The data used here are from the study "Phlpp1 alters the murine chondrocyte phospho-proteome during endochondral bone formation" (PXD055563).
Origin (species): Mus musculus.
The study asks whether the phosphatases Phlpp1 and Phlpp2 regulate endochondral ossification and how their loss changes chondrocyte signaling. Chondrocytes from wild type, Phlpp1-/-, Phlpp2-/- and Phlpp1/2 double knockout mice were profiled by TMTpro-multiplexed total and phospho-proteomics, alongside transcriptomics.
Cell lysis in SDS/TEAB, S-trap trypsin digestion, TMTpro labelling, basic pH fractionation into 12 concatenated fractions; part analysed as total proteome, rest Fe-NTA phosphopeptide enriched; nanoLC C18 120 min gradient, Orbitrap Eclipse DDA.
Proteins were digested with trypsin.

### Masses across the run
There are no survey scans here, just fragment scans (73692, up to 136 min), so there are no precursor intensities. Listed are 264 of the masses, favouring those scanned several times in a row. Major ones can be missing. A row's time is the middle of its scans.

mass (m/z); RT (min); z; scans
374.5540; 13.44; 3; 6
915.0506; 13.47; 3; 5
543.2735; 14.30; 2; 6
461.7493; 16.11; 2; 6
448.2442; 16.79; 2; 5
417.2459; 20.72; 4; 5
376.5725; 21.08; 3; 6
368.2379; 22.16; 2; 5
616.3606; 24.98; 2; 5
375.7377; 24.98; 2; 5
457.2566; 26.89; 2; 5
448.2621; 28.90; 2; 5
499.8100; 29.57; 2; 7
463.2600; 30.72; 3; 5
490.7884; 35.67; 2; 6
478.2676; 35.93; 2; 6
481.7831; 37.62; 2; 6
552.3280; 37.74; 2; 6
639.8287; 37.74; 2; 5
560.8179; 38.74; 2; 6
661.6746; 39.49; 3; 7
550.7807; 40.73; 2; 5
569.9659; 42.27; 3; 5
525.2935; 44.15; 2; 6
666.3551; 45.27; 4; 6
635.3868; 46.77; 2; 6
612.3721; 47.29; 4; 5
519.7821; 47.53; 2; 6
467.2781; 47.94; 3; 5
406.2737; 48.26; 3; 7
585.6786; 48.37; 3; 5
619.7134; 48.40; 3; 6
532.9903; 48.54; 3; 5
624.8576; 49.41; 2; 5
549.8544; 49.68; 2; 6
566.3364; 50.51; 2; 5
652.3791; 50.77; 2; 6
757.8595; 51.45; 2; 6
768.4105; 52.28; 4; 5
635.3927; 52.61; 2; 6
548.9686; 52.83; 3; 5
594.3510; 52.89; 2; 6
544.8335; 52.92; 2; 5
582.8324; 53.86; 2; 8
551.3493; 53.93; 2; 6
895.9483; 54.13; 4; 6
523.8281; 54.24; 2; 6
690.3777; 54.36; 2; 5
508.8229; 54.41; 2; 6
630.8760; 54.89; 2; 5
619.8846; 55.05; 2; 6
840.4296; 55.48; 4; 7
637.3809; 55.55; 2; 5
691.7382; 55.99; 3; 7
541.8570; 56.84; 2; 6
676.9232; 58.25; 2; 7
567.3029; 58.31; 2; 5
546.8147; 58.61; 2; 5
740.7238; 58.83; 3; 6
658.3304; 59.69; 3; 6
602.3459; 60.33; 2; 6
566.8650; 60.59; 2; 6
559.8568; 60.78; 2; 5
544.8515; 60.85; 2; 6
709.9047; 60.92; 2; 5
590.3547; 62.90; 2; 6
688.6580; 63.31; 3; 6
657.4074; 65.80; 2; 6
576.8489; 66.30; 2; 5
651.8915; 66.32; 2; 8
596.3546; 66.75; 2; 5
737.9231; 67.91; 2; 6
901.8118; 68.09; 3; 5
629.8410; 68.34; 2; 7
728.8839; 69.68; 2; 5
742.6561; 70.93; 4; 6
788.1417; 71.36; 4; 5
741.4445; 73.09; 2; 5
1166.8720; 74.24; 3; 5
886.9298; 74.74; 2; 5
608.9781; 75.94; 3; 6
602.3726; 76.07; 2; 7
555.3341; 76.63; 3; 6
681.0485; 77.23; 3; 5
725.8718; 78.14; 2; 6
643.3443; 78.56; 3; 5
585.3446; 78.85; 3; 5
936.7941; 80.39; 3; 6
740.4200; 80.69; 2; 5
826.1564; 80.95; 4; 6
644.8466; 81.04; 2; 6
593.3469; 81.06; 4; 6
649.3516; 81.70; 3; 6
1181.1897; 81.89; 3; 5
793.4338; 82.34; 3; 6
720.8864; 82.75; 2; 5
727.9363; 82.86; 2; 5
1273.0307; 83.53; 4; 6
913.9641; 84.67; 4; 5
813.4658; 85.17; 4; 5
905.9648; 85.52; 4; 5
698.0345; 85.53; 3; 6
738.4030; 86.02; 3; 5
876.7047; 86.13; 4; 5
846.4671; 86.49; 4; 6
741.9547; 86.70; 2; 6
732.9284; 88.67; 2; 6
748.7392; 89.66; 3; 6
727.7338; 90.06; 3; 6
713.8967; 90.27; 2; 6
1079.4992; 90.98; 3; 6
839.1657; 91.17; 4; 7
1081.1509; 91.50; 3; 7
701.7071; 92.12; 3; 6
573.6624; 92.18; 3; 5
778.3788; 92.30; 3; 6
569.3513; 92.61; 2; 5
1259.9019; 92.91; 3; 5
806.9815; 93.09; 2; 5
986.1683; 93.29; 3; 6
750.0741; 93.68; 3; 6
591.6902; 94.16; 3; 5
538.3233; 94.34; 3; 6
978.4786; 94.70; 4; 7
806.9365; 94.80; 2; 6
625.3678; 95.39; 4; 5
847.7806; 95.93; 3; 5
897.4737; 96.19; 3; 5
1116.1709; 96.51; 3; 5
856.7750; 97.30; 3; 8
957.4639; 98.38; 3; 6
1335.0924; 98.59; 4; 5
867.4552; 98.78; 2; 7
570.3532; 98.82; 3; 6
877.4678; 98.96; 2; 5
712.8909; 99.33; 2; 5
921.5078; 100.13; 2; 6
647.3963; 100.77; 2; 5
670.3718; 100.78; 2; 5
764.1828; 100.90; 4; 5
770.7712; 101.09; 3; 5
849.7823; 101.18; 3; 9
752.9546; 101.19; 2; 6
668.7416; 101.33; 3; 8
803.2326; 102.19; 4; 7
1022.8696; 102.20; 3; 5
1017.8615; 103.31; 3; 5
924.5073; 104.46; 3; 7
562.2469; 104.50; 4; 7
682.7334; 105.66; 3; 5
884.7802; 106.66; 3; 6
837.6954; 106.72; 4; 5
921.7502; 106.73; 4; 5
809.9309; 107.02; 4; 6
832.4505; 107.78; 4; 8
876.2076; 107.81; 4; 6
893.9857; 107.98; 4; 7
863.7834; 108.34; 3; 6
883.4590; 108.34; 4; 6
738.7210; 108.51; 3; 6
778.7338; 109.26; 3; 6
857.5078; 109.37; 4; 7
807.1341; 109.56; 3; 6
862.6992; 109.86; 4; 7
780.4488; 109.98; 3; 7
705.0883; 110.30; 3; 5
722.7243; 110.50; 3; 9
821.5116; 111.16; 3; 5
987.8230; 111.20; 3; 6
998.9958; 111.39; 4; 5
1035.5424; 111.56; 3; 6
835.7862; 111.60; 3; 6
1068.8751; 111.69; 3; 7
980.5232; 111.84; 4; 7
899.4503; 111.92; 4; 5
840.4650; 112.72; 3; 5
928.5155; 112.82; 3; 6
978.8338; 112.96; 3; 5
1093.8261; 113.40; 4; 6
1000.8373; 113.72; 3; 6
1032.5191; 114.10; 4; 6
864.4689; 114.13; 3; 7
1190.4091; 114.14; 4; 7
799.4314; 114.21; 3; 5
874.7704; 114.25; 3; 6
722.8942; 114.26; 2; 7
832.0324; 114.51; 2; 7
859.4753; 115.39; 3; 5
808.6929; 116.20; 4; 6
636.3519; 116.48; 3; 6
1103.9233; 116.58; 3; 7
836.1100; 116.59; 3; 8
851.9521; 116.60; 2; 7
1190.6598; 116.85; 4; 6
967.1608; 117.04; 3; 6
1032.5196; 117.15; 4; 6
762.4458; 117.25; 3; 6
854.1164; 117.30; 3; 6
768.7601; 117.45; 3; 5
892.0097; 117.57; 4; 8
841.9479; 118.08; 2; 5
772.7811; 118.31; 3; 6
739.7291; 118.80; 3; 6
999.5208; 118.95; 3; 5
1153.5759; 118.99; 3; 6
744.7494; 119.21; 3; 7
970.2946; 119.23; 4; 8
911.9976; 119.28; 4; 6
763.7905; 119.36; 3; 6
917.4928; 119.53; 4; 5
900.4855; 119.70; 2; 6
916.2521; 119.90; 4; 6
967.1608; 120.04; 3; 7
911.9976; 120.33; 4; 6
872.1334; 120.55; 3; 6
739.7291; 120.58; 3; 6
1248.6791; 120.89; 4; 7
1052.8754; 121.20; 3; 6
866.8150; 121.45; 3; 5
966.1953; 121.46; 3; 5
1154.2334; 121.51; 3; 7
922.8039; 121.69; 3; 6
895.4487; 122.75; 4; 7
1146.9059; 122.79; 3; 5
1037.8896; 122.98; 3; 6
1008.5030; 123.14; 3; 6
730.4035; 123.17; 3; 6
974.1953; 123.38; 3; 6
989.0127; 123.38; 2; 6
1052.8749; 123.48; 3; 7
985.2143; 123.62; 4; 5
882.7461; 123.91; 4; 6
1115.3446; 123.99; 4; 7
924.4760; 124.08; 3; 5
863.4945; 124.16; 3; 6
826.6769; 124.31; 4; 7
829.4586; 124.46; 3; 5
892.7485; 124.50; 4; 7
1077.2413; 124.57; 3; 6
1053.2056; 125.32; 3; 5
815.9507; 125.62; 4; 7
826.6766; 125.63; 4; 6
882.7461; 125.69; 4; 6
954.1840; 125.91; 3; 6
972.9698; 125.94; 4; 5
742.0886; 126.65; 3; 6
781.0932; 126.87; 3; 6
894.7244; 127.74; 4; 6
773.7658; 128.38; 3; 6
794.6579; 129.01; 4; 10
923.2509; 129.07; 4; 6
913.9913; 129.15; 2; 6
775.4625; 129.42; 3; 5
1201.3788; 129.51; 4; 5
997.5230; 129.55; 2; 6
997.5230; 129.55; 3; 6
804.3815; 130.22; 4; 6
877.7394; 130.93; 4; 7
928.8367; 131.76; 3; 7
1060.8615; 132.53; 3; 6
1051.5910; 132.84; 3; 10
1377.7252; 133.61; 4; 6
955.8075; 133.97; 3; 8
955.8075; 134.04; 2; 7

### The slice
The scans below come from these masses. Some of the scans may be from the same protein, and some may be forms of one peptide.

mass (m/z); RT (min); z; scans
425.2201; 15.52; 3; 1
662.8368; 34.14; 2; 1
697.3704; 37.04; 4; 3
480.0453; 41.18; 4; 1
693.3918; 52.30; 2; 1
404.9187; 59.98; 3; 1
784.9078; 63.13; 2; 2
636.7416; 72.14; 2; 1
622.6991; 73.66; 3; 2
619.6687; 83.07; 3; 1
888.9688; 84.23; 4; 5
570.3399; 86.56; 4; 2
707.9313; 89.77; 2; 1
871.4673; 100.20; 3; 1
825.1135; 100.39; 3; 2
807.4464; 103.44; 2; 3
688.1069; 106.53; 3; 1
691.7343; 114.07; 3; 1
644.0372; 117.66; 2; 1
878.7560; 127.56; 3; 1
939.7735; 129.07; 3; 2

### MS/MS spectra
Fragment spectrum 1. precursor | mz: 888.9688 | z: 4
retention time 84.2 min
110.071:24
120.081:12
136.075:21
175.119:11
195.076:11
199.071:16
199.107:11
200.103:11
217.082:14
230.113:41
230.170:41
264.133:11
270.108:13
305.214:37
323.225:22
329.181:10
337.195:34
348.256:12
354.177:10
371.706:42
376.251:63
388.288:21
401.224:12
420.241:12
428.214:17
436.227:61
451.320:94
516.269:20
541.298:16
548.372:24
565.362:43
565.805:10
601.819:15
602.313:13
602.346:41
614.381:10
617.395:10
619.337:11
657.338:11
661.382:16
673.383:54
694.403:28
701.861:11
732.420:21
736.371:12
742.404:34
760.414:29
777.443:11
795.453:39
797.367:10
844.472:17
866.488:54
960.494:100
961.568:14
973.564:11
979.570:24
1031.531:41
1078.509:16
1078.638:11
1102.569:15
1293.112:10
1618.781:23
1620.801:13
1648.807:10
Fragment assignments: 451.320 -> y1 +K(tmtpro) | 565.362 -> y2 +N | 694.403 -> y3 +E | 795.453 -> y4 +T | 866.488 -> y5 +A | 979.570 -> y6 +L | 1078.638 -> y7 +V | 376.251 -> b1 +(tmtpro)-A | 602.346 -> b3 +PE | 673.383 -> b4 +A | 760.414 -> b5 +S | 960.494 -> b7 +EA | 1031.531 -> b8 +A | 1102.569 -> b9 +A | 777.443 -> y4-H2O | 961.568 -> y6-H2O | 742.404 -> b5-H2O | 348.256 -> a1 | 732.420 -> a5 | 199.071 -> internal-SE-H2O | 199.107 -> internal-PT | 200.103 -> internal-QA | 217.082 -> internal-SE | 230.113 -> internal-TQ | 329.181 -> internal-QLS | 428.214 -> internal-PTTQ | 541.298 -> internal-PTTQL | 305.214 -> tag ion
Rank 1: (tmtpro)-APEASEAAATQASPTTQLSETQVLATENK(tmtpro) - confident, 99%
Source protein: Melanoma-associated antigen D1 (Maged2, Q9ER67)

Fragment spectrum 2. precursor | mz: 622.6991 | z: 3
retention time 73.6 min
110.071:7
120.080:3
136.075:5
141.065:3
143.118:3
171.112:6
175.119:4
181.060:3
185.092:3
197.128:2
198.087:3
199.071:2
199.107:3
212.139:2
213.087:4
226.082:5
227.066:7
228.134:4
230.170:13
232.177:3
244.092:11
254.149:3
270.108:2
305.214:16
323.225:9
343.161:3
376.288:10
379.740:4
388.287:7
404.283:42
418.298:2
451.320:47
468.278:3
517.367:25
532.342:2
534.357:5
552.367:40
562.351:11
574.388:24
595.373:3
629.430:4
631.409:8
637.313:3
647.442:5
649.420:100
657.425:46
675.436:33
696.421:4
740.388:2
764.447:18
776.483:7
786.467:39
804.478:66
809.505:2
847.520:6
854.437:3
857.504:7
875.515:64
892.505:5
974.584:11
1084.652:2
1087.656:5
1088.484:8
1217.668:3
Fragment assignments: 451.320 -> y1 +K(tmtpro) | 552.367 -> y2 +T | 649.420 -> y3 +P | 764.447 -> y4 +D | 892.505 -> y5 +Q | 404.283 -> b1 +(tmtpro)-V | 517.367 -> b2 +L | 574.388 -> b3 +G | 675.436 -> b4 +T | 804.478 -> b5 +E | 875.515 -> b6 +A | 974.584 -> b7 +V | 1217.668 -> b9 +QD | 534.357 -> y2-H2O | 631.409 -> y3-H2O | 657.425 -> b4-H2O | 786.467 -> b5-H2O | 857.504 -> b6-H2O | 376.288 -> a1 | 647.442 -> a4 | 776.483 -> a5 | 847.520 -> a6 | 143.118 -> internal-LG-CO | 171.112 -> internal-LG | 185.092 -> internal-DP-CO | 199.107 -> internal-PT | 213.087 -> internal-DP | 228.134 -> internal-VQ | 244.092 -> internal-QD | 343.161 -> internal-VQD | 305.214 -> tag ion
Rank 1: (tmtpro)-VLGTEAVQDPTK(tmtpro) - confident, 99%
Source protein: U4/U6 small nuclear ribonucleoprotein Prp3 (Prpf3, Q922U1)

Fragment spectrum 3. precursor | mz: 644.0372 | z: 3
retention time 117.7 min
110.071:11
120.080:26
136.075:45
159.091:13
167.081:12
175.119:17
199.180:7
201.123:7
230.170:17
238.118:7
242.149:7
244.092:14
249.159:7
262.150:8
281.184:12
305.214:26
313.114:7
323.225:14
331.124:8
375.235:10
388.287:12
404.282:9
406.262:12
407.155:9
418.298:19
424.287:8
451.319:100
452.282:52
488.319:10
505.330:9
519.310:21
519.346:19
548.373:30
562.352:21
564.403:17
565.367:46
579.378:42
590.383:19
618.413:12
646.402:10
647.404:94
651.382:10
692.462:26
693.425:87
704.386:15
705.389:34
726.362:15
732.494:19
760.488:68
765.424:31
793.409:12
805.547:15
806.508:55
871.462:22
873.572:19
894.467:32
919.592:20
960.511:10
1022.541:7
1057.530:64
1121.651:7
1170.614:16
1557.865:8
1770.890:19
Fragment assignments: 175.119 -> y1 +R | 262.150 -> y2 +S | 375.235 -> y3 +L | 488.319 -> y4 +L | 651.382 -> y5 +Y | 765.424 -> y6 +N | 894.467 -> y7 +E | 1057.530 -> y8 +Y | 1170.614 -> y9 +I | 406.262 -> b1 +(tmtpro)-T | 519.346 -> b2 +I | 590.383 -> b3 +A | 647.404 -> b4 +G | 760.488 -> b5 +I | 873.572 -> b6 +I | 732.494 -> a5 | 242.149 -> internal-IAG | 407.155 -> internal-YEN | 136.075 -> imm Y | 305.214 -> tag ion
Rank 1: (tmtpro)-TIAGIIYENYLLSR - confident, 99%
Source protein: Protein strawberry notch homolog 1 (Sbno1, Q689Z5)
Looks chimeric with: (tmtpro)-FIQLLSDQSDQSVLIQK(tmtpro)/4 at m/z 643.37, with 451.319 -> y1 | 565.367 -> b2 | 579.378 -> y2 | 692.462 -> y3 | 693.425 -> b3 | 805.547 -> y4 | 806.508 -> b4 | 919.592 -> b5 | 1121.651 -> b7

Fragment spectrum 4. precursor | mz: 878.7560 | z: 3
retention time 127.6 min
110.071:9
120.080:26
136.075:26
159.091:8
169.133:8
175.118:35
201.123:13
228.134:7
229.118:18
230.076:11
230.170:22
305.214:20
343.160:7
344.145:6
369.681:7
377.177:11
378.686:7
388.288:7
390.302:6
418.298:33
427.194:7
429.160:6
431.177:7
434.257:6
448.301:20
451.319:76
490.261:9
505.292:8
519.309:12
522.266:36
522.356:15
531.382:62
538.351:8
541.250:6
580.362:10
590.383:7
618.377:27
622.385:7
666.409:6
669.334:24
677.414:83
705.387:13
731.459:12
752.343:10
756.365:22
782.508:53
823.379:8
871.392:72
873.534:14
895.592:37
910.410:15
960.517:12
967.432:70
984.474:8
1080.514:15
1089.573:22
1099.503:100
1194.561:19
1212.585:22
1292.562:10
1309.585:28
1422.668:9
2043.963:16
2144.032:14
Fragment assignments: 175.118 -> y1 +R | 377.177 -> y3 +SD | 490.261 -> y4 +L | 752.343 -> y6 +MM | 823.379 -> y7 +A | 910.410 -> y8 +S | 967.432 -> y9 +G | 1080.514 -> y10 +L | 1194.561 -> y11 +N | 1309.585 -> y12 +D | 1422.668 -> y13 +I | 522.266 -> b2 +(tmtpro)-GC(cam) | 669.334 -> b3 +F | 756.365 -> b4 +S | 871.392 -> b5 +D | 984.474 -> b6 +L | 1099.503 -> b7 +D | 1212.585 -> b8 +L | 1292.562 -> y12-NH3 | 201.123 -> internal-LS | 228.134 -> internal-NL | 229.118 -> internal-DL | 230.076 -> internal-DN | 343.160 -> internal-IDN | 344.145 -> internal-DLD | 431.177 -> internal-SDLD | 120.080 -> imm F | 305.214 -> tag ion
Rank 1: (tmtpro)-GC(cam)FSDLDLIDNLGSAMMLSDR - confident, 99%
Source protein: Nuclear pore complex protein Nup85 (Nup85, Q8R480)

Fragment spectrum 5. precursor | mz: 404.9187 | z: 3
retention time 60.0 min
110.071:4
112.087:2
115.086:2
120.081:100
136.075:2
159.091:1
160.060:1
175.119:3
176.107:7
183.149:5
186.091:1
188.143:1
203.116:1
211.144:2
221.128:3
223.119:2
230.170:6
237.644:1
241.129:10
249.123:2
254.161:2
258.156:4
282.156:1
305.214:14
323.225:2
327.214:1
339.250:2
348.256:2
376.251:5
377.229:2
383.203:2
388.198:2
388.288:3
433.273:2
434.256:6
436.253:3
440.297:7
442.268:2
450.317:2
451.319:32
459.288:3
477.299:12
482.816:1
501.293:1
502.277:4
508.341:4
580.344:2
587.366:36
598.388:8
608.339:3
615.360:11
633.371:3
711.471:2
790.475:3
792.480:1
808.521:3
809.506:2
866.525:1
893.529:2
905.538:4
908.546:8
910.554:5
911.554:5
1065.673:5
Fragment assignments: 451.319 -> y1 +K(tmtpro) | 598.388 -> y2 +F | 711.471 -> y3 +L | 808.521 -> y4 +P | 482.816 -> y5++ +R | 1065.673 -> y6 +T | 249.123 -> b2 +FT | 203.116 -> b3++ +R | 502.277 -> b4 +P | 615.360 -> b5 +L | 388.198 -> b3-NH3 | 221.128 -> a2 | 377.229 -> a3 | 587.366 -> a5 | 183.149 -> internal-PL-CO | 211.144 -> internal-PL | 254.161 -> internal-RP | 258.156 -> internal-TR | 112.087 -> imm R-NH3 | 120.081 -> imm F | 305.214 -> tag ion
Rank 1: FTRPLFK(tmtpro) - confident, 99%
Source protein: Leukotriene A-4 hydrolase (Lta4h, P24527)

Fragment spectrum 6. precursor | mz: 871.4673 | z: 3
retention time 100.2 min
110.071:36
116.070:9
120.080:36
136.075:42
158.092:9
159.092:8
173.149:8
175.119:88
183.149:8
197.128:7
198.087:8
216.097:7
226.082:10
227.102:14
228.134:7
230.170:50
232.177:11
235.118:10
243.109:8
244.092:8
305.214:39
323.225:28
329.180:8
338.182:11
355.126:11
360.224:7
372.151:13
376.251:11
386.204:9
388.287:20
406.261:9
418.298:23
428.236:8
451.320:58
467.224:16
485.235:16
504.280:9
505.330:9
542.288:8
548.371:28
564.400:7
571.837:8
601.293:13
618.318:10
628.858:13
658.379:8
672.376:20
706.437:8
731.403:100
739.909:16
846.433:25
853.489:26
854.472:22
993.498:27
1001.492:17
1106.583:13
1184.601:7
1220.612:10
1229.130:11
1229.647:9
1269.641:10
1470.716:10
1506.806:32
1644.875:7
Fragment assignments: 175.119 -> y1 +R | 504.280 -> y4 +TID | 618.318 -> y5 +N | 731.403 -> y6 +I | 846.433 -> y7 +D | 993.498 -> y8 +F | 1106.583 -> y9 +I | 1269.641 -> y10 +Y | 1470.716 -> y12 +NS | 571.837 -> b4++ | 628.858 -> b5++ +N | 672.376 -> b6++ +S | 1506.806 -> b7 +Y | 158.092 -> y1-NH3 | 386.204 -> y3-NH3 | 601.293 -> y5-NH3 | 198.087 -> internal-NT-H2O | 216.097 -> internal-NT | 226.082 -> internal-EN-H2O | 228.134 -> internal-IN | 244.092 -> internal-EN | 329.180 -> internal-INT | 120.080 -> imm F | 136.075 -> imm Y | 305.214 -> tag ion
Rank 1: (tmtpro)-K(tmtpro)EFENSYIFDINTIDR - confident, 99%
Source protein: GRB2-associated-binding protein 1 (Gab1, Q9QYY0)

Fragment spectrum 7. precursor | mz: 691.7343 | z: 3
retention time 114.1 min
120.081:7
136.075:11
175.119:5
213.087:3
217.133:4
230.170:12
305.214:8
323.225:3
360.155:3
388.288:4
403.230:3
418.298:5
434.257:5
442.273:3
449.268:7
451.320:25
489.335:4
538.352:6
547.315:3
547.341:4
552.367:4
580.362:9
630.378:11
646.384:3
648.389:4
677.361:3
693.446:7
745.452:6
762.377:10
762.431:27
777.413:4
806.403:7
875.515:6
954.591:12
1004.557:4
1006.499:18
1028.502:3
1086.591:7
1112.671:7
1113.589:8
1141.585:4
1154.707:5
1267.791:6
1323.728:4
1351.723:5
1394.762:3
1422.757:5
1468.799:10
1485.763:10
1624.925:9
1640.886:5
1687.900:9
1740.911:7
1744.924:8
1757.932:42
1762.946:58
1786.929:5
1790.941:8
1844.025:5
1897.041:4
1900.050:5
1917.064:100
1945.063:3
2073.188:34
Fragment assignments: none
Rank 1: no reliable match

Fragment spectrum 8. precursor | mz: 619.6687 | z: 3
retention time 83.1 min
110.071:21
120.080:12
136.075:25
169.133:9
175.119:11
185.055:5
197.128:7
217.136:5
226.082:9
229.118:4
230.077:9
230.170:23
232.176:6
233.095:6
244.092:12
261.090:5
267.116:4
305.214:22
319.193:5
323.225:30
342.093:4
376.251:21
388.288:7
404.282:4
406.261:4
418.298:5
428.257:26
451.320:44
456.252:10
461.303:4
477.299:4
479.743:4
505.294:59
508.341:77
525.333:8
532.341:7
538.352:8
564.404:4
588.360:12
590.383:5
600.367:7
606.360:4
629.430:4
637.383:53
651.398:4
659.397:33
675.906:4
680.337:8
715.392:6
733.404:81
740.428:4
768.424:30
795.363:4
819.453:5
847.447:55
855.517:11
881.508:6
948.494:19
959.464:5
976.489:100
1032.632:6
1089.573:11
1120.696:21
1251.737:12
Fragment assignments: 451.320 -> y1 +K(tmtpro) | 508.341 -> y2 +G | 637.383 -> y3 +E | 319.193 -> y3++ | 768.424 -> y4 +M | 881.508 -> y5 +L | 376.251 -> b1 +(tmtpro)-A | 505.294 -> b2 +E | 733.404 -> b4 +LD | 847.447 -> b5 +N | 976.489 -> b6 +E | 1089.573 -> b7 +L | 600.367 -> b3-H2O | 715.392 -> b4-H2O | 959.464 -> b6-NH3 | 477.299 -> a2 | 590.383 -> a3 | 819.453 -> a5 | 948.494 -> a6 | 226.082 -> internal-NE-H2O | 229.118 -> internal-LD | 230.077 -> internal-DN | 233.095 -> internal-ME-CO | 244.092 -> internal-NE | 261.090 -> internal-ME | 305.214 -> tag ion
Rank 1: (tmtpro)-AELDNELMEGK(tmtpro) - confident, 99%
Source protein: Serine/threonine-protein kinase PRP4 homolog (Prp4k, Q61136)

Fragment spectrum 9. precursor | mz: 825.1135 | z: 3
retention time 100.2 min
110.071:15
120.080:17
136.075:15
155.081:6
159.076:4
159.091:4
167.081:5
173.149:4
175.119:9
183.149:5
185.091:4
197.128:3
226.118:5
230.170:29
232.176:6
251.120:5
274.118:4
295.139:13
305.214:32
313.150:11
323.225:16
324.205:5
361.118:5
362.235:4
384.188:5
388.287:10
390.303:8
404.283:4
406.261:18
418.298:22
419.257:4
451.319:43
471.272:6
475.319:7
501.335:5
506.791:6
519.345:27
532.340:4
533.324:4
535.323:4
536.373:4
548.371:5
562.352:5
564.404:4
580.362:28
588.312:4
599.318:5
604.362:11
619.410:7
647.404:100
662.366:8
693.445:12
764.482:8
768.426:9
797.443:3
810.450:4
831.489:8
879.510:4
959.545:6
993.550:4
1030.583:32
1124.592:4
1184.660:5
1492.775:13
Fragment assignments: 451.319 -> y1 +K(tmtpro) | 580.362 -> y2 +E | 693.445 -> y3 +I | 764.482 -> y4 +A | 879.510 -> y5 +D | 993.550 -> y6 +N | 1124.592 -> y7 +M | 406.261 -> b1 +(tmtpro)-T | 519.345 -> b2 +I | 647.404 -> b3 +Q | 831.489 -> b5 +PS | 959.545 -> b6 +Q | 1030.583 -> b7 +A | 562.352 -> y2-H2O | 501.335 -> b2-H2O | 1184.660 -> b9-H2O | 619.410 -> a3 | 167.081 -> internal-PS-H2O | 185.091 -> internal-PS | 226.118 -> internal-QP | 295.139 -> internal-QPS-H2O | 313.150 -> internal-QPS | 361.118 -> internal-MND | 384.188 -> internal-PSQA | 120.080 -> imm F | 305.214 -> tag ion
Rank 1: (tmtpro)-TIQPSQAATFMNDAIEK(tmtpro) - confident, 99%
Source protein: U4/U6 small nuclear ribonucleoprotein Prp3 (Prpf3, Q922U1)

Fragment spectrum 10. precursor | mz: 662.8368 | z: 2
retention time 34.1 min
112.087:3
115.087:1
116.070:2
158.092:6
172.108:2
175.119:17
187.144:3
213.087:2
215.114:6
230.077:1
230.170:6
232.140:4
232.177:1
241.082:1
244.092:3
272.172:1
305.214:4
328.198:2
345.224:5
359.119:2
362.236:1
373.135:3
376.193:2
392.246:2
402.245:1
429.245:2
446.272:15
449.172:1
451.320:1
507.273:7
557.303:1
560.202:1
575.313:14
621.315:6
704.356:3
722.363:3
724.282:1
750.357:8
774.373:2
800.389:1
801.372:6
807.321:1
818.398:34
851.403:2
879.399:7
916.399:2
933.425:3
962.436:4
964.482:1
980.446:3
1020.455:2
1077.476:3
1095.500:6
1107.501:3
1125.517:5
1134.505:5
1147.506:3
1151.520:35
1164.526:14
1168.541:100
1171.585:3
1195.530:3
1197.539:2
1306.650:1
Fragment assignments: 175.119 -> y1 +R | 232.140 -> y2 +G | 345.224 -> y3 +L | 446.272 -> y4 +T | 575.313 -> y5 +E | 704.356 -> y6 +E | 818.398 -> y7 +N | 933.425 -> y8 +D | 392.246 -> b1 +(tmtpro)-S | 507.273 -> b2 +D | 621.315 -> b3 +N | 750.357 -> b4 +E | 879.399 -> b5 +E | 980.446 -> b6 +T | 158.092 -> y1-NH3 | 215.114 -> y2-NH3 | 328.198 -> y3-NH3 | 429.245 -> y4-NH3 | 557.303 -> y5-H2O | 800.389 -> y7-H2O | 801.372 -> y7-NH3 | 916.399 -> y8-NH3 | 962.436 -> b6-H2O | 722.363 -> a4 | 851.403 -> a5 | 359.119 -> internal-DNE | 373.135 -> internal-NEE | 112.087 -> imm R-NH3 | 305.214 -> tag ion
Rank 1: (tmtpro)-SDNEETLGR - confident, 99%
Source protein: LIM domain and actin-binding protein 1 (Lima1, Q9ERG0)

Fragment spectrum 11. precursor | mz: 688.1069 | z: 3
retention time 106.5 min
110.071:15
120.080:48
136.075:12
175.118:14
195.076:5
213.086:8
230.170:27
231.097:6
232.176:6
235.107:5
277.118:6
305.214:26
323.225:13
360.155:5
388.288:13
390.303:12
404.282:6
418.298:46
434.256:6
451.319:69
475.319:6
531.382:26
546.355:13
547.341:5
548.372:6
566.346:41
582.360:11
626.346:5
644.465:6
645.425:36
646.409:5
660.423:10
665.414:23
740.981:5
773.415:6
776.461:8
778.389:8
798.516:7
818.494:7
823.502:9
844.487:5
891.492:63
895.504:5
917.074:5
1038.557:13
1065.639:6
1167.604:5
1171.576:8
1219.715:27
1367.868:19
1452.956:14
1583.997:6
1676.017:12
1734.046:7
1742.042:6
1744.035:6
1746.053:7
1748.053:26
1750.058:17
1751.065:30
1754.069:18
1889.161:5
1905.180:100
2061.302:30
Fragment assignments: 451.319 -> y1 +K(tmtpro) | 582.360 -> y2 +M | 823.502 -> y5 +AGI | 418.298 -> b1 +(tmtpro)-L | 546.355 -> b2 +Q | 1367.868 -> b10 | 740.981 -> b11++ +I | 798.516 -> b4-NH3 | 390.303 -> a1 | 305.214 -> tag ion
Rank 1: (tmtpro)-LQLRPTLIAGIMK(tmtpro) - confident, 99%
Source protein: Glutathione S-transferase kappa 1 (Gstk1, Q9DCM2)
Looks chimeric with: (tmtpro)-ILNMDFETEVDK(tmtpro)/3 at m/z 688.04, with 531.382 -> b2 | 566.346 -> y2 | 645.425 -> b3 | 665.414 -> y3 | 776.461 -> b4 | 891.492 -> b5 | 895.504 -> y5 | 1038.557 -> b6 | 1167.604 -> b7

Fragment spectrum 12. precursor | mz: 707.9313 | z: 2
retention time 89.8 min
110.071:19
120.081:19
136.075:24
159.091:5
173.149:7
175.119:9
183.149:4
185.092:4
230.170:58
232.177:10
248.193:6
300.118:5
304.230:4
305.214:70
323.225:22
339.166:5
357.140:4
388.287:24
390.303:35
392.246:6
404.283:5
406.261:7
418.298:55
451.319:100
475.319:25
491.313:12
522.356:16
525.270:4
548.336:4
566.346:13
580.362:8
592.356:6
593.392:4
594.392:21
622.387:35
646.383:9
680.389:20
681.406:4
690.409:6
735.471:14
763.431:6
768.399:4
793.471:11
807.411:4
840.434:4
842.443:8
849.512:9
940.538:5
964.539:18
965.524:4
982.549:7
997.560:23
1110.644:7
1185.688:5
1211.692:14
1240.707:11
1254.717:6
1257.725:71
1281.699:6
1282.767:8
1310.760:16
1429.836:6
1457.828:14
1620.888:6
Fragment assignments: 451.319 -> y1 +K(tmtpro) | 566.346 -> y2 +D | 680.389 -> y3 +N | 793.471 -> y4 +L | 940.538 -> y5 +F | 997.560 -> y6 +G | 418.298 -> b1 +(tmtpro)-I | 475.319 -> b2 +G | 622.387 -> b3 +F | 735.471 -> b4 +L | 849.512 -> b5 +N | 964.539 -> b6 +D | 548.336 -> y2-H2O | 390.303 -> a1 | 594.392 -> a3 | 120.081 -> imm F | 305.214 -> tag ion
Rank 1: (tmtpro)-IGFLNDK(tmtpro) - confident, 99%
Source protein: 7-methylguanosine phosphate-specific 5'-nucleotidase (Nt5c3b, Q3UFY7)

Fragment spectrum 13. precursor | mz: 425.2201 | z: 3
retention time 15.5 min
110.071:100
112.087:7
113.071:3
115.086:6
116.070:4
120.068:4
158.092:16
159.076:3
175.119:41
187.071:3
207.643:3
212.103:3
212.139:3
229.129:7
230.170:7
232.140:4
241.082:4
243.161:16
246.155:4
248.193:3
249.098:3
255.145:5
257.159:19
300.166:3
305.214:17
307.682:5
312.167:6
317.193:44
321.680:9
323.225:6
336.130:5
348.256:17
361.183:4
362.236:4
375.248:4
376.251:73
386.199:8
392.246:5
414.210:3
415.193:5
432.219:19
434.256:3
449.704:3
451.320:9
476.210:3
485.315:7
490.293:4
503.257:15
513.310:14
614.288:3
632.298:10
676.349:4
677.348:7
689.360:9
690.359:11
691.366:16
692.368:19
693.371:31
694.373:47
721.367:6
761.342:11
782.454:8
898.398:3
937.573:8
Fragment assignments: 175.119 -> y1 +R | 246.155 -> y2 +A | 317.193 -> y3 +A | 432.219 -> y4 +N(deam) | 503.257 -> y5 +A | 632.298 -> y6 +E | 761.342 -> y7 +E | 898.398 -> y8 +H | 449.704 -> y8++ | 376.251 -> b1 +(tmtpro)-A | 513.310 -> b2 +H | 257.159 -> b2++ | 321.680 -> b3++ +E | 386.199 -> b4++ +E | 158.092 -> y1-NH3 | 229.129 -> y2-NH3 | 300.166 -> y3-NH3 | 414.210 -> y4-H2O | 415.193 -> y4-NH3 | 614.288 -> y6-H2O | 348.256 -> a1 | 485.315 -> a2 | 159.076 -> internal-AN(deam)-CO | 187.071 -> internal-AN(deam) | 110.071 -> imm H | 112.087 -> imm R-NH3 | 305.214 -> tag ion
Rank 1: (tmtpro)-AHEEAN(deam)AAR - confident, 99%
Source protein: U4/U6 small nuclear ribonucleoprotein Prp3 (Prpf3, Q922U1)

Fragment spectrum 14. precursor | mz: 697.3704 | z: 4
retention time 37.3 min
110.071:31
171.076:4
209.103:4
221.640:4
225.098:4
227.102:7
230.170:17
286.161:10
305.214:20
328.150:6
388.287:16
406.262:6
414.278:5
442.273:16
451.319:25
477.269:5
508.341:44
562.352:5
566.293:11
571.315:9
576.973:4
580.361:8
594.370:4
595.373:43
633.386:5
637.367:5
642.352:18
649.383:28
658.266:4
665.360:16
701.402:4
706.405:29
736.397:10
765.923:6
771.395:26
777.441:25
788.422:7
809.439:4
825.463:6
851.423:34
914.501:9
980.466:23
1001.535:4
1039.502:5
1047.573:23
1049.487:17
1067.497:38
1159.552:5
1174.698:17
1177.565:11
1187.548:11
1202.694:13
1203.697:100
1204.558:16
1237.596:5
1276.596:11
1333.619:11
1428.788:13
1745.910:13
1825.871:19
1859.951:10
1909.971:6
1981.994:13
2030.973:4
Fragment assignments: 451.319 -> y1 +K(tmtpro) | 508.341 -> y2 +G | 595.373 -> y3 +S | 825.463 -> y5 +ET | 442.273 -> b1 +(tmtpro)-H | 221.640 -> b1++ | 571.315 -> b2 +E | 286.161 -> b2++ | 642.352 -> b3 +A | 771.395 -> b4 +E | 1203.697 -> b5 +K(tmtpro) | 477.269 -> b7+++ +PE | 765.923 -> b8++ +T | 809.439 -> b9++ +S | 414.278 -> a1 | 227.102 -> internal-PE | 328.150 -> internal-PET | 562.352 -> internal-EK(tmtpro) | 633.386 -> internal-AEK(tmtpro) | 658.266 -> internal-PETSEN | 110.071 -> imm H | 305.214 -> tag ion
Rank 1: (tmtpro)-HEAEK(tmtpro)PETSENTETSGK(tmtpro) - confident, 98%
Source protein: LIM domain and actin-binding protein 1 (Lima1, Q9ERG0)

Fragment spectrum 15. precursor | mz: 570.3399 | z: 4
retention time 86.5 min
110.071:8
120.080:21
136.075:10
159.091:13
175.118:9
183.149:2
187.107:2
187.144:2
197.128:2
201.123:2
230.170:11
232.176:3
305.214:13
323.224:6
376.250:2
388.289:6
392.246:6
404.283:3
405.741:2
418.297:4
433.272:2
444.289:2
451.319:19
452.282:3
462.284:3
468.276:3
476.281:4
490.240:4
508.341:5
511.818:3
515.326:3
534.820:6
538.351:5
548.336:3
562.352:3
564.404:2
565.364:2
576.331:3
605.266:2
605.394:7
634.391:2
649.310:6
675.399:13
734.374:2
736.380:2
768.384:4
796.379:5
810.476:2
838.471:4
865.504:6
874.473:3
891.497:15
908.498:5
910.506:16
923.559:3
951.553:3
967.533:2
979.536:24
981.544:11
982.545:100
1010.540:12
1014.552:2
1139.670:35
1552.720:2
Fragment assignments: 451.319 -> y1 +K(tmtpro) | 605.394 -> y3 +GP | 392.246 -> b1 +(tmtpro)-S | 910.506 -> b5 | 981.544 -> b6 +A | 865.504 -> b11++ | 120.080 -> imm F | 305.214 -> tag ion | 982.545 -> b6 isotope
Rank 1: (tmtpro)-SRFQSASTAK(tmtpro)GPK(tmtpro) at M+1 - probable, 85%
Source protein: Splicing regulator ARVCF (Arvcf, P98203)

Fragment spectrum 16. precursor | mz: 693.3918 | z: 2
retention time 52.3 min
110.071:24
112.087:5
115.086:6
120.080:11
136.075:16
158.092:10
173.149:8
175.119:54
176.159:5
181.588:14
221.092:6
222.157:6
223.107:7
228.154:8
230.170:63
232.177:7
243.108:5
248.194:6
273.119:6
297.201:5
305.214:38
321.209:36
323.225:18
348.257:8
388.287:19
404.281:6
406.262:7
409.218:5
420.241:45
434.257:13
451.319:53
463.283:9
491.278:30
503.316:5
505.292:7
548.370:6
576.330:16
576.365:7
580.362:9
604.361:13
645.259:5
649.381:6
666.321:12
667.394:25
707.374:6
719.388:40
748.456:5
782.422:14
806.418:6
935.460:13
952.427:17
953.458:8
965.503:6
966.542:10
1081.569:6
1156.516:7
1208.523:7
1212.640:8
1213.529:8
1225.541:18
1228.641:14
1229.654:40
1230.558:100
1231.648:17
Fragment assignments: 451.319 -> y1 +K(tmtpro) | 580.362 -> y2 +E | 667.394 -> y3 +S | 782.422 -> y4 +D | 966.542 -> y6 +AL | 420.241 -> b1 +(tmtpro)-D | 491.278 -> b2 +A | 604.361 -> b3 +L | 719.388 -> b4 +D | 806.418 -> b5 +S | 935.460 -> b6 +E | 649.381 -> y3-H2O | 463.283 -> a2 | 576.365 -> a3 | 305.214 -> tag ion
Rank 1: (tmtpro)-DALDSEK(tmtpro) - confident, 99%
Source protein: Protein diaphanous homolog 1 (Diaph1, O08808)

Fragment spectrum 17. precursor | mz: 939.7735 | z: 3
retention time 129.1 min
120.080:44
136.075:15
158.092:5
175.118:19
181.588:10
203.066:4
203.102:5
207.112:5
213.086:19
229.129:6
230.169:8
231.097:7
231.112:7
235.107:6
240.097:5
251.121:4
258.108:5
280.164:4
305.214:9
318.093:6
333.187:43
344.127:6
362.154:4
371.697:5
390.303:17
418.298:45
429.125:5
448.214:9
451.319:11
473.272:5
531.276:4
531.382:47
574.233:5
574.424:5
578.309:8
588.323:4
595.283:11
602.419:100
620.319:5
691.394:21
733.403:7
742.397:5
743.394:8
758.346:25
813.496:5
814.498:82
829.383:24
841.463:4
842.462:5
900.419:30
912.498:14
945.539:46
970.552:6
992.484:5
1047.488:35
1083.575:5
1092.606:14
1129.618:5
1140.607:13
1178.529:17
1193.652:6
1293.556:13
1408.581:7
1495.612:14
Fragment assignments: 175.118 -> y1 +R | 333.187 -> y3 +SA | 448.214 -> y4 +D | 595.283 -> y5 +F | 758.346 -> y6 +Y | 829.383 -> y7 +A | 900.419 -> y8 +A | 1047.488 -> y9 +F | 1178.529 -> y10 +M | 1293.556 -> y11 +D | 1408.581 -> y12 +D | 1495.612 -> y13 +S | 418.298 -> b1 +(tmtpro)-I | 531.382 -> b2 +L | 602.419 -> b3 +A | 814.498 -> b5 +PD | 945.539 -> b6 +M | 1092.606 -> b7 +F | 1193.652 -> b8 +T | 158.092 -> y1-NH3 | 229.129 -> y2-NH3 | 390.303 -> a1 | 574.424 -> a3 | 203.066 -> internal-SD | 203.102 -> internal-TE-CO | 207.112 -> internal-AY-CO | 213.086 -> internal-PD | 231.097 -> internal-TE | 235.107 -> internal-AY | 318.093 -> internal-SDD | 344.127 -> internal-PDM | 120.080 -> imm F | 136.075 -> imm Y | 305.214 -> tag ion
Rank 1: (tmtpro)-ILAPDMFTESDDMFAAYFDSAR - confident, 99%
Source protein: Serine/threonine-protein kinase PRP4 homolog (Prp4k, Q61136)

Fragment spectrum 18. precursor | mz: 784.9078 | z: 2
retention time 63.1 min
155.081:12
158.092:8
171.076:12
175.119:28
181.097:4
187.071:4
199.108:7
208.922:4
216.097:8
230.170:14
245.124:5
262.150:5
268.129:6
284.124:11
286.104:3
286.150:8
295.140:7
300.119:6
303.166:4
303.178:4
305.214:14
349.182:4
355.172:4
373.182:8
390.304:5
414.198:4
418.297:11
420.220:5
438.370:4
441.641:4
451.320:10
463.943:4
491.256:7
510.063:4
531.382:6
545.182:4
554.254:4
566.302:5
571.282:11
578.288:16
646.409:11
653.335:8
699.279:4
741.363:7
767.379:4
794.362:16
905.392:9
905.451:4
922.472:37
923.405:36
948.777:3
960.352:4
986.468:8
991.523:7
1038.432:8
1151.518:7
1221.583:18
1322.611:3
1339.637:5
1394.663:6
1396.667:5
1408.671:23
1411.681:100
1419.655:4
Fragment assignments: 175.119 -> y1 +R | 262.150 -> y2 +S | 349.182 -> y3 +S | 420.220 -> y4 +A | 491.256 -> y5 +A | 578.288 -> y6 +S | 794.362 -> y8 +SE | 923.405 -> y9 +E | 1038.432 -> y10 +D | 1151.518 -> y11 +L | 418.297 -> b1 +(tmtpro)-L | 531.382 -> b2 +L | 646.409 -> b3 +D | 991.523 -> b6 +ESE | 158.092 -> y1-NH3 | 245.124 -> y2-NH3 | 905.392 -> y9-H2O | 390.304 -> a1 | 305.214 -> tag ion
Rank 1: (tmtpro)-LLDESESAASSR - confident, 99%
Source protein: Mesoderm induction early response protein 1 (Mier1, Q5UAK0)

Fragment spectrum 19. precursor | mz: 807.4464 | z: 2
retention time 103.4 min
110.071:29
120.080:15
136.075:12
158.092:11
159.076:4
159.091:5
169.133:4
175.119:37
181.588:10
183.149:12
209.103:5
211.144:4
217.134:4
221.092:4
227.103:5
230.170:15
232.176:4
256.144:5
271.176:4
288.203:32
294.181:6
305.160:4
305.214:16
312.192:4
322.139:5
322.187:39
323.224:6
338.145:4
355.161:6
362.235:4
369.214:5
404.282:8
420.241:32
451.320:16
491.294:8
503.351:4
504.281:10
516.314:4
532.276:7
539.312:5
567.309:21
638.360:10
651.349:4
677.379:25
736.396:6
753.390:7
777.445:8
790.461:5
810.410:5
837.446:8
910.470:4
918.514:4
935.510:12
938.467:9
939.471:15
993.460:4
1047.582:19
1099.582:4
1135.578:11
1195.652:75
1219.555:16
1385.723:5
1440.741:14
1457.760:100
Fragment assignments: 175.119 -> y1 +R | 288.203 -> y2 +L | 516.314 -> y4 +VE | 736.396 -> y6 +GY | 837.446 -> y7 +T | 1047.582 -> y9 +PL | 420.241 -> b1 +(tmtpro)-D | 567.309 -> b2 +F | 777.445 -> b4 +PL | 935.510 -> b6 +TG | 158.092 -> y1-NH3 | 271.176 -> y2-NH3 | 539.312 -> a2 | 294.181 -> internal-PLT-H2O | 312.192 -> internal-PLT | 322.139 -> internal-TGY | 369.214 -> internal-PLTG | 532.276 -> internal-PLTGY | 120.080 -> imm F | 136.075 -> imm Y | 305.214 -> tag ion
Rank 1: (tmtpro)-DFPLTGYVELR - confident, 99%
Source protein: NADH dehydrogenase [ubiquinone] iron-sulfur protein 3, mitochondrial (Ndufs3, Q9DCT2)
Looks chimeric with: (tmtpro)-GLSDLQPWPEQMAIAC(cam)GSR/3 at m/z 807.41, with 677.379 -> b4 | 790.461 -> b5 | 918.514 -> b6 | 993.460 -> y9 | 1219.555 -> y11

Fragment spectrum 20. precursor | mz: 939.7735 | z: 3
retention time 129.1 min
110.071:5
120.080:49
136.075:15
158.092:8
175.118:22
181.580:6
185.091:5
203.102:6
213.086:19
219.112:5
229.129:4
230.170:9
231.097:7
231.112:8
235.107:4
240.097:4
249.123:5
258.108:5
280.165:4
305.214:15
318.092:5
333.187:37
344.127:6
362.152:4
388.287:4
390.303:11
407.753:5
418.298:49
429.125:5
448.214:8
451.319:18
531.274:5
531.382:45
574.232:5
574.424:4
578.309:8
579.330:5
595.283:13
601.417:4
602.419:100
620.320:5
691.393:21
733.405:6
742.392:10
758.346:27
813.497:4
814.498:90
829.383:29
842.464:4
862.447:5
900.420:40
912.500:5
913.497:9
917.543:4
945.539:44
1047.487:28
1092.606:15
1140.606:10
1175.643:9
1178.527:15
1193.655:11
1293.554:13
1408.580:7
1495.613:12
Same precursor as scan 17 and at about the same time. The peaks in common include scan 17's y6, y7, y8, y9, y10, y11, y12 and y13.
Fragment assignments: 175.118 -> y1 +R | 333.187 -> y3 +SA | 448.214 -> y4 +D | 595.283 -> y5 +F | 758.346 -> y6 +Y | 829.383 -> y7 +A | 900.420 -> y8 +A | 1047.487 -> y9 +F | 1178.527 -> y10 +M | 1293.554 -> y11 +D | 1408.580 -> y12 +D | 1495.613 -> y13 +S | 418.298 -> b1 +(tmtpro)-I | 531.382 -> b2 +L | 602.419 -> b3 +A | 814.498 -> b5 +PD | 945.539 -> b6 +M | 1092.606 -> b7 +F | 1193.655 -> b8 +T | 158.092 -> y1-NH3 | 229.129 -> y2-NH3 | 1175.643 -> b8-H2O | 390.303 -> a1 | 574.424 -> a3 | 917.543 -> a6 | 185.091 -> internal-PD-CO | 203.102 -> internal-TE-CO | 213.086 -> internal-PD | 219.112 -> internal-FA | 231.097 -> internal-TE | 231.112 -> internal-FT-H2O | 235.107 -> internal-AY | 249.123 -> internal-FT | 318.092 -> internal-SDD | 344.127 -> internal-PDM | 120.080 -> imm F | 136.075 -> imm Y | 305.214 -> tag ion
Rank 1: (tmtpro)-ILAPDMFTESDDMFAAYFDSAR - confident, 99%
Source protein: Serine/threonine-protein kinase PRP4 homolog (Prp4k, Q61136)

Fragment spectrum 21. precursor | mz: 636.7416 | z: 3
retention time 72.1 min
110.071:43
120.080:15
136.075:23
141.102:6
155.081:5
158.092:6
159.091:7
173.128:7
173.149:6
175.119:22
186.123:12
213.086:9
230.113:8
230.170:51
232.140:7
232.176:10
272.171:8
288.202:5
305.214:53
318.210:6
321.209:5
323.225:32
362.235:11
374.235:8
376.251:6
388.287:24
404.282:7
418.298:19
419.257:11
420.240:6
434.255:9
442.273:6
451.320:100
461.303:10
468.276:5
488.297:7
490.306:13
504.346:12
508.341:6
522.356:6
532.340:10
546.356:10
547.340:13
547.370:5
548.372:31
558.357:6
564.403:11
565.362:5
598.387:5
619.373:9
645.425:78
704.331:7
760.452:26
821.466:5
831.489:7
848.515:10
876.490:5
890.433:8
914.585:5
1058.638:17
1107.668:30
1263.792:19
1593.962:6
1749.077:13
Fragment assignments: 451.320 -> y1 +K(tmtpro) | 548.372 -> y2 +P | 362.235 -> b1 +(tmtpro)-G | 419.257 -> b2 +G | 532.340 -> b3 +I | 645.425 -> b4 +L | 760.452 -> b5 +D | 831.489 -> b6 +A | 1263.792 -> b7 +K(tmtpro) | 504.346 -> a3 | 619.373 -> internal-DAK(tmtpro) | 305.214 -> tag ion
Rank 1: (tmtpro)-GGILDAK(tmtpro)PPK(tmtpro) - confident, 99%
Source protein: HMG box transcription factor BBX (Bbx, Q8VBW5)

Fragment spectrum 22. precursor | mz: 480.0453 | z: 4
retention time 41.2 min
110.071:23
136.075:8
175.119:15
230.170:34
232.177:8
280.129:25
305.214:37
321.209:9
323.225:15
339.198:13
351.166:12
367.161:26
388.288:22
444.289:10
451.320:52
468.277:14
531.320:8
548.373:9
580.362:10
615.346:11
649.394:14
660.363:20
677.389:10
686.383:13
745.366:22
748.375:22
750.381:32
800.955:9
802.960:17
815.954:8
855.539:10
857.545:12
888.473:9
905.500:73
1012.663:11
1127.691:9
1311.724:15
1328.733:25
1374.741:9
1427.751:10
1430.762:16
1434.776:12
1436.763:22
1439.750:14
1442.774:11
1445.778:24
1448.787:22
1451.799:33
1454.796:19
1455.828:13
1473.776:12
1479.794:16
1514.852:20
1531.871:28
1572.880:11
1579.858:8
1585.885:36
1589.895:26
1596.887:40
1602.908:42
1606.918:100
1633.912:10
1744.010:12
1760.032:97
Fragment assignments: 451.320 -> y1 +K(tmtpro) | 580.362 -> y2 +E | 1012.663 -> y3 +K(tmtpro) | 1127.691 -> y4 +D | 677.389 -> b3 +(tmtpro)-RSE | 339.198 -> b3++ | 905.500 -> b5 +ID | 531.320 -> b2-NH3 | 660.363 -> b3-NH3 | 888.473 -> b5-NH3 | 649.394 -> a3 | 305.214 -> tag ion
Rank 1: (tmtpro)-RSEIDK(tmtpro)EK(tmtpro) - confident, 99%
Source protein: Serine/threonine-protein kinase PRP4 homolog (Prp4k, Q61136)

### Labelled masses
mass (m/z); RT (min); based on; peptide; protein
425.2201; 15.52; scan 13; (tmtpro)-AHEEAN(deam)AAR; Prpf3
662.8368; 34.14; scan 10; (tmtpro)-SDNEETLGR; Lima1
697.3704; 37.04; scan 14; (tmtpro)-HEAEK(tmtpro)PETSENTETSGK(tmtpro); Lima1
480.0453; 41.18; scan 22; (tmtpro)-RSEIDK(tmtpro)EK(tmtpro); Prp4k
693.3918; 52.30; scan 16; (tmtpro)-DALDSEK(tmtpro); Diaph1
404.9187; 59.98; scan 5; FTRPLFK(tmtpro); Lta4h
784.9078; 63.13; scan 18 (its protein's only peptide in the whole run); (tmtpro)-LLDESESAASSR; Mier1 (rests on one peptide)
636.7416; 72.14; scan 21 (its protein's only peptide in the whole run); (tmtpro)-GGILDAK(tmtpro)PPK(tmtpro); Bbx (rests on one peptide)
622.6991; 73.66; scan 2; (tmtpro)-VLGTEAVQDPTK(tmtpro); Prpf3
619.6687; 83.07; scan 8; (tmtpro)-AELDNELMEGK(tmtpro); Prp4k
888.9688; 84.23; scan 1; (tmtpro)-APEASEAAATQASPTTQLSETQVLATENK(tmtpro); Maged2
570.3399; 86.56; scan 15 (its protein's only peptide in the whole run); (tmtpro)-SRFQSASTAK(tmtpro)GPK(tmtpro) at M+1; Arvcf (rests on one peptide)
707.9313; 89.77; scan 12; (tmtpro)-IGFLNDK(tmtpro); Nt5c3b
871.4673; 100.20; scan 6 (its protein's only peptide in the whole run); (tmtpro)-K(tmtpro)EFENSYIFDINTIDR; Gab1 (rests on one peptide)
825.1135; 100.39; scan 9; (tmtpro)-TIQPSQAATFMNDAIEK(tmtpro); Prpf3
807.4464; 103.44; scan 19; (tmtpro)-DFPLTGYVELR; Ndufs3
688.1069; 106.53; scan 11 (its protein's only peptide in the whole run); (tmtpro)-LQLRPTLIAGIMK(tmtpro); Gstk1 (rests on one peptide)
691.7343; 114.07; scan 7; not assigned; -
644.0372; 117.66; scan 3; (tmtpro)-TIAGIIYENYLLSR; Sbno1
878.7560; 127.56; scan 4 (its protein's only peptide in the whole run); (tmtpro)-GC(cam)FSDLDLIDNLGSAMMLSDR; Nup85 (rests on one peptide)
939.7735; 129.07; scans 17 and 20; (tmtpro)-ILAPDMFTESDDMFAAYFDSAR; Prp4k

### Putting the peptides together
- Scans 2, 9 and 13: 3 peptides of U4/U6 small nuclear ribonucleoprotein Prp3 (Prpf3, Q922U1). These scans cover residues 186-202, 484-495 and 510-518 of its 683 residues.
- Scans 8, 17, 20 and 22: 3 peptides of Serine/threonine-protein kinase PRP4 homolog (Prp4k, Q61136). These scans cover residues 119-129, 316-323 and 627-648 of its 1007 residues.
- Scans 10 and 14: 2 peptides of LIM domain and actin-binding protein 1 (Lima1, Q9ERG0). These scans cover residues 170-186 and 467-475 of its 753 residues.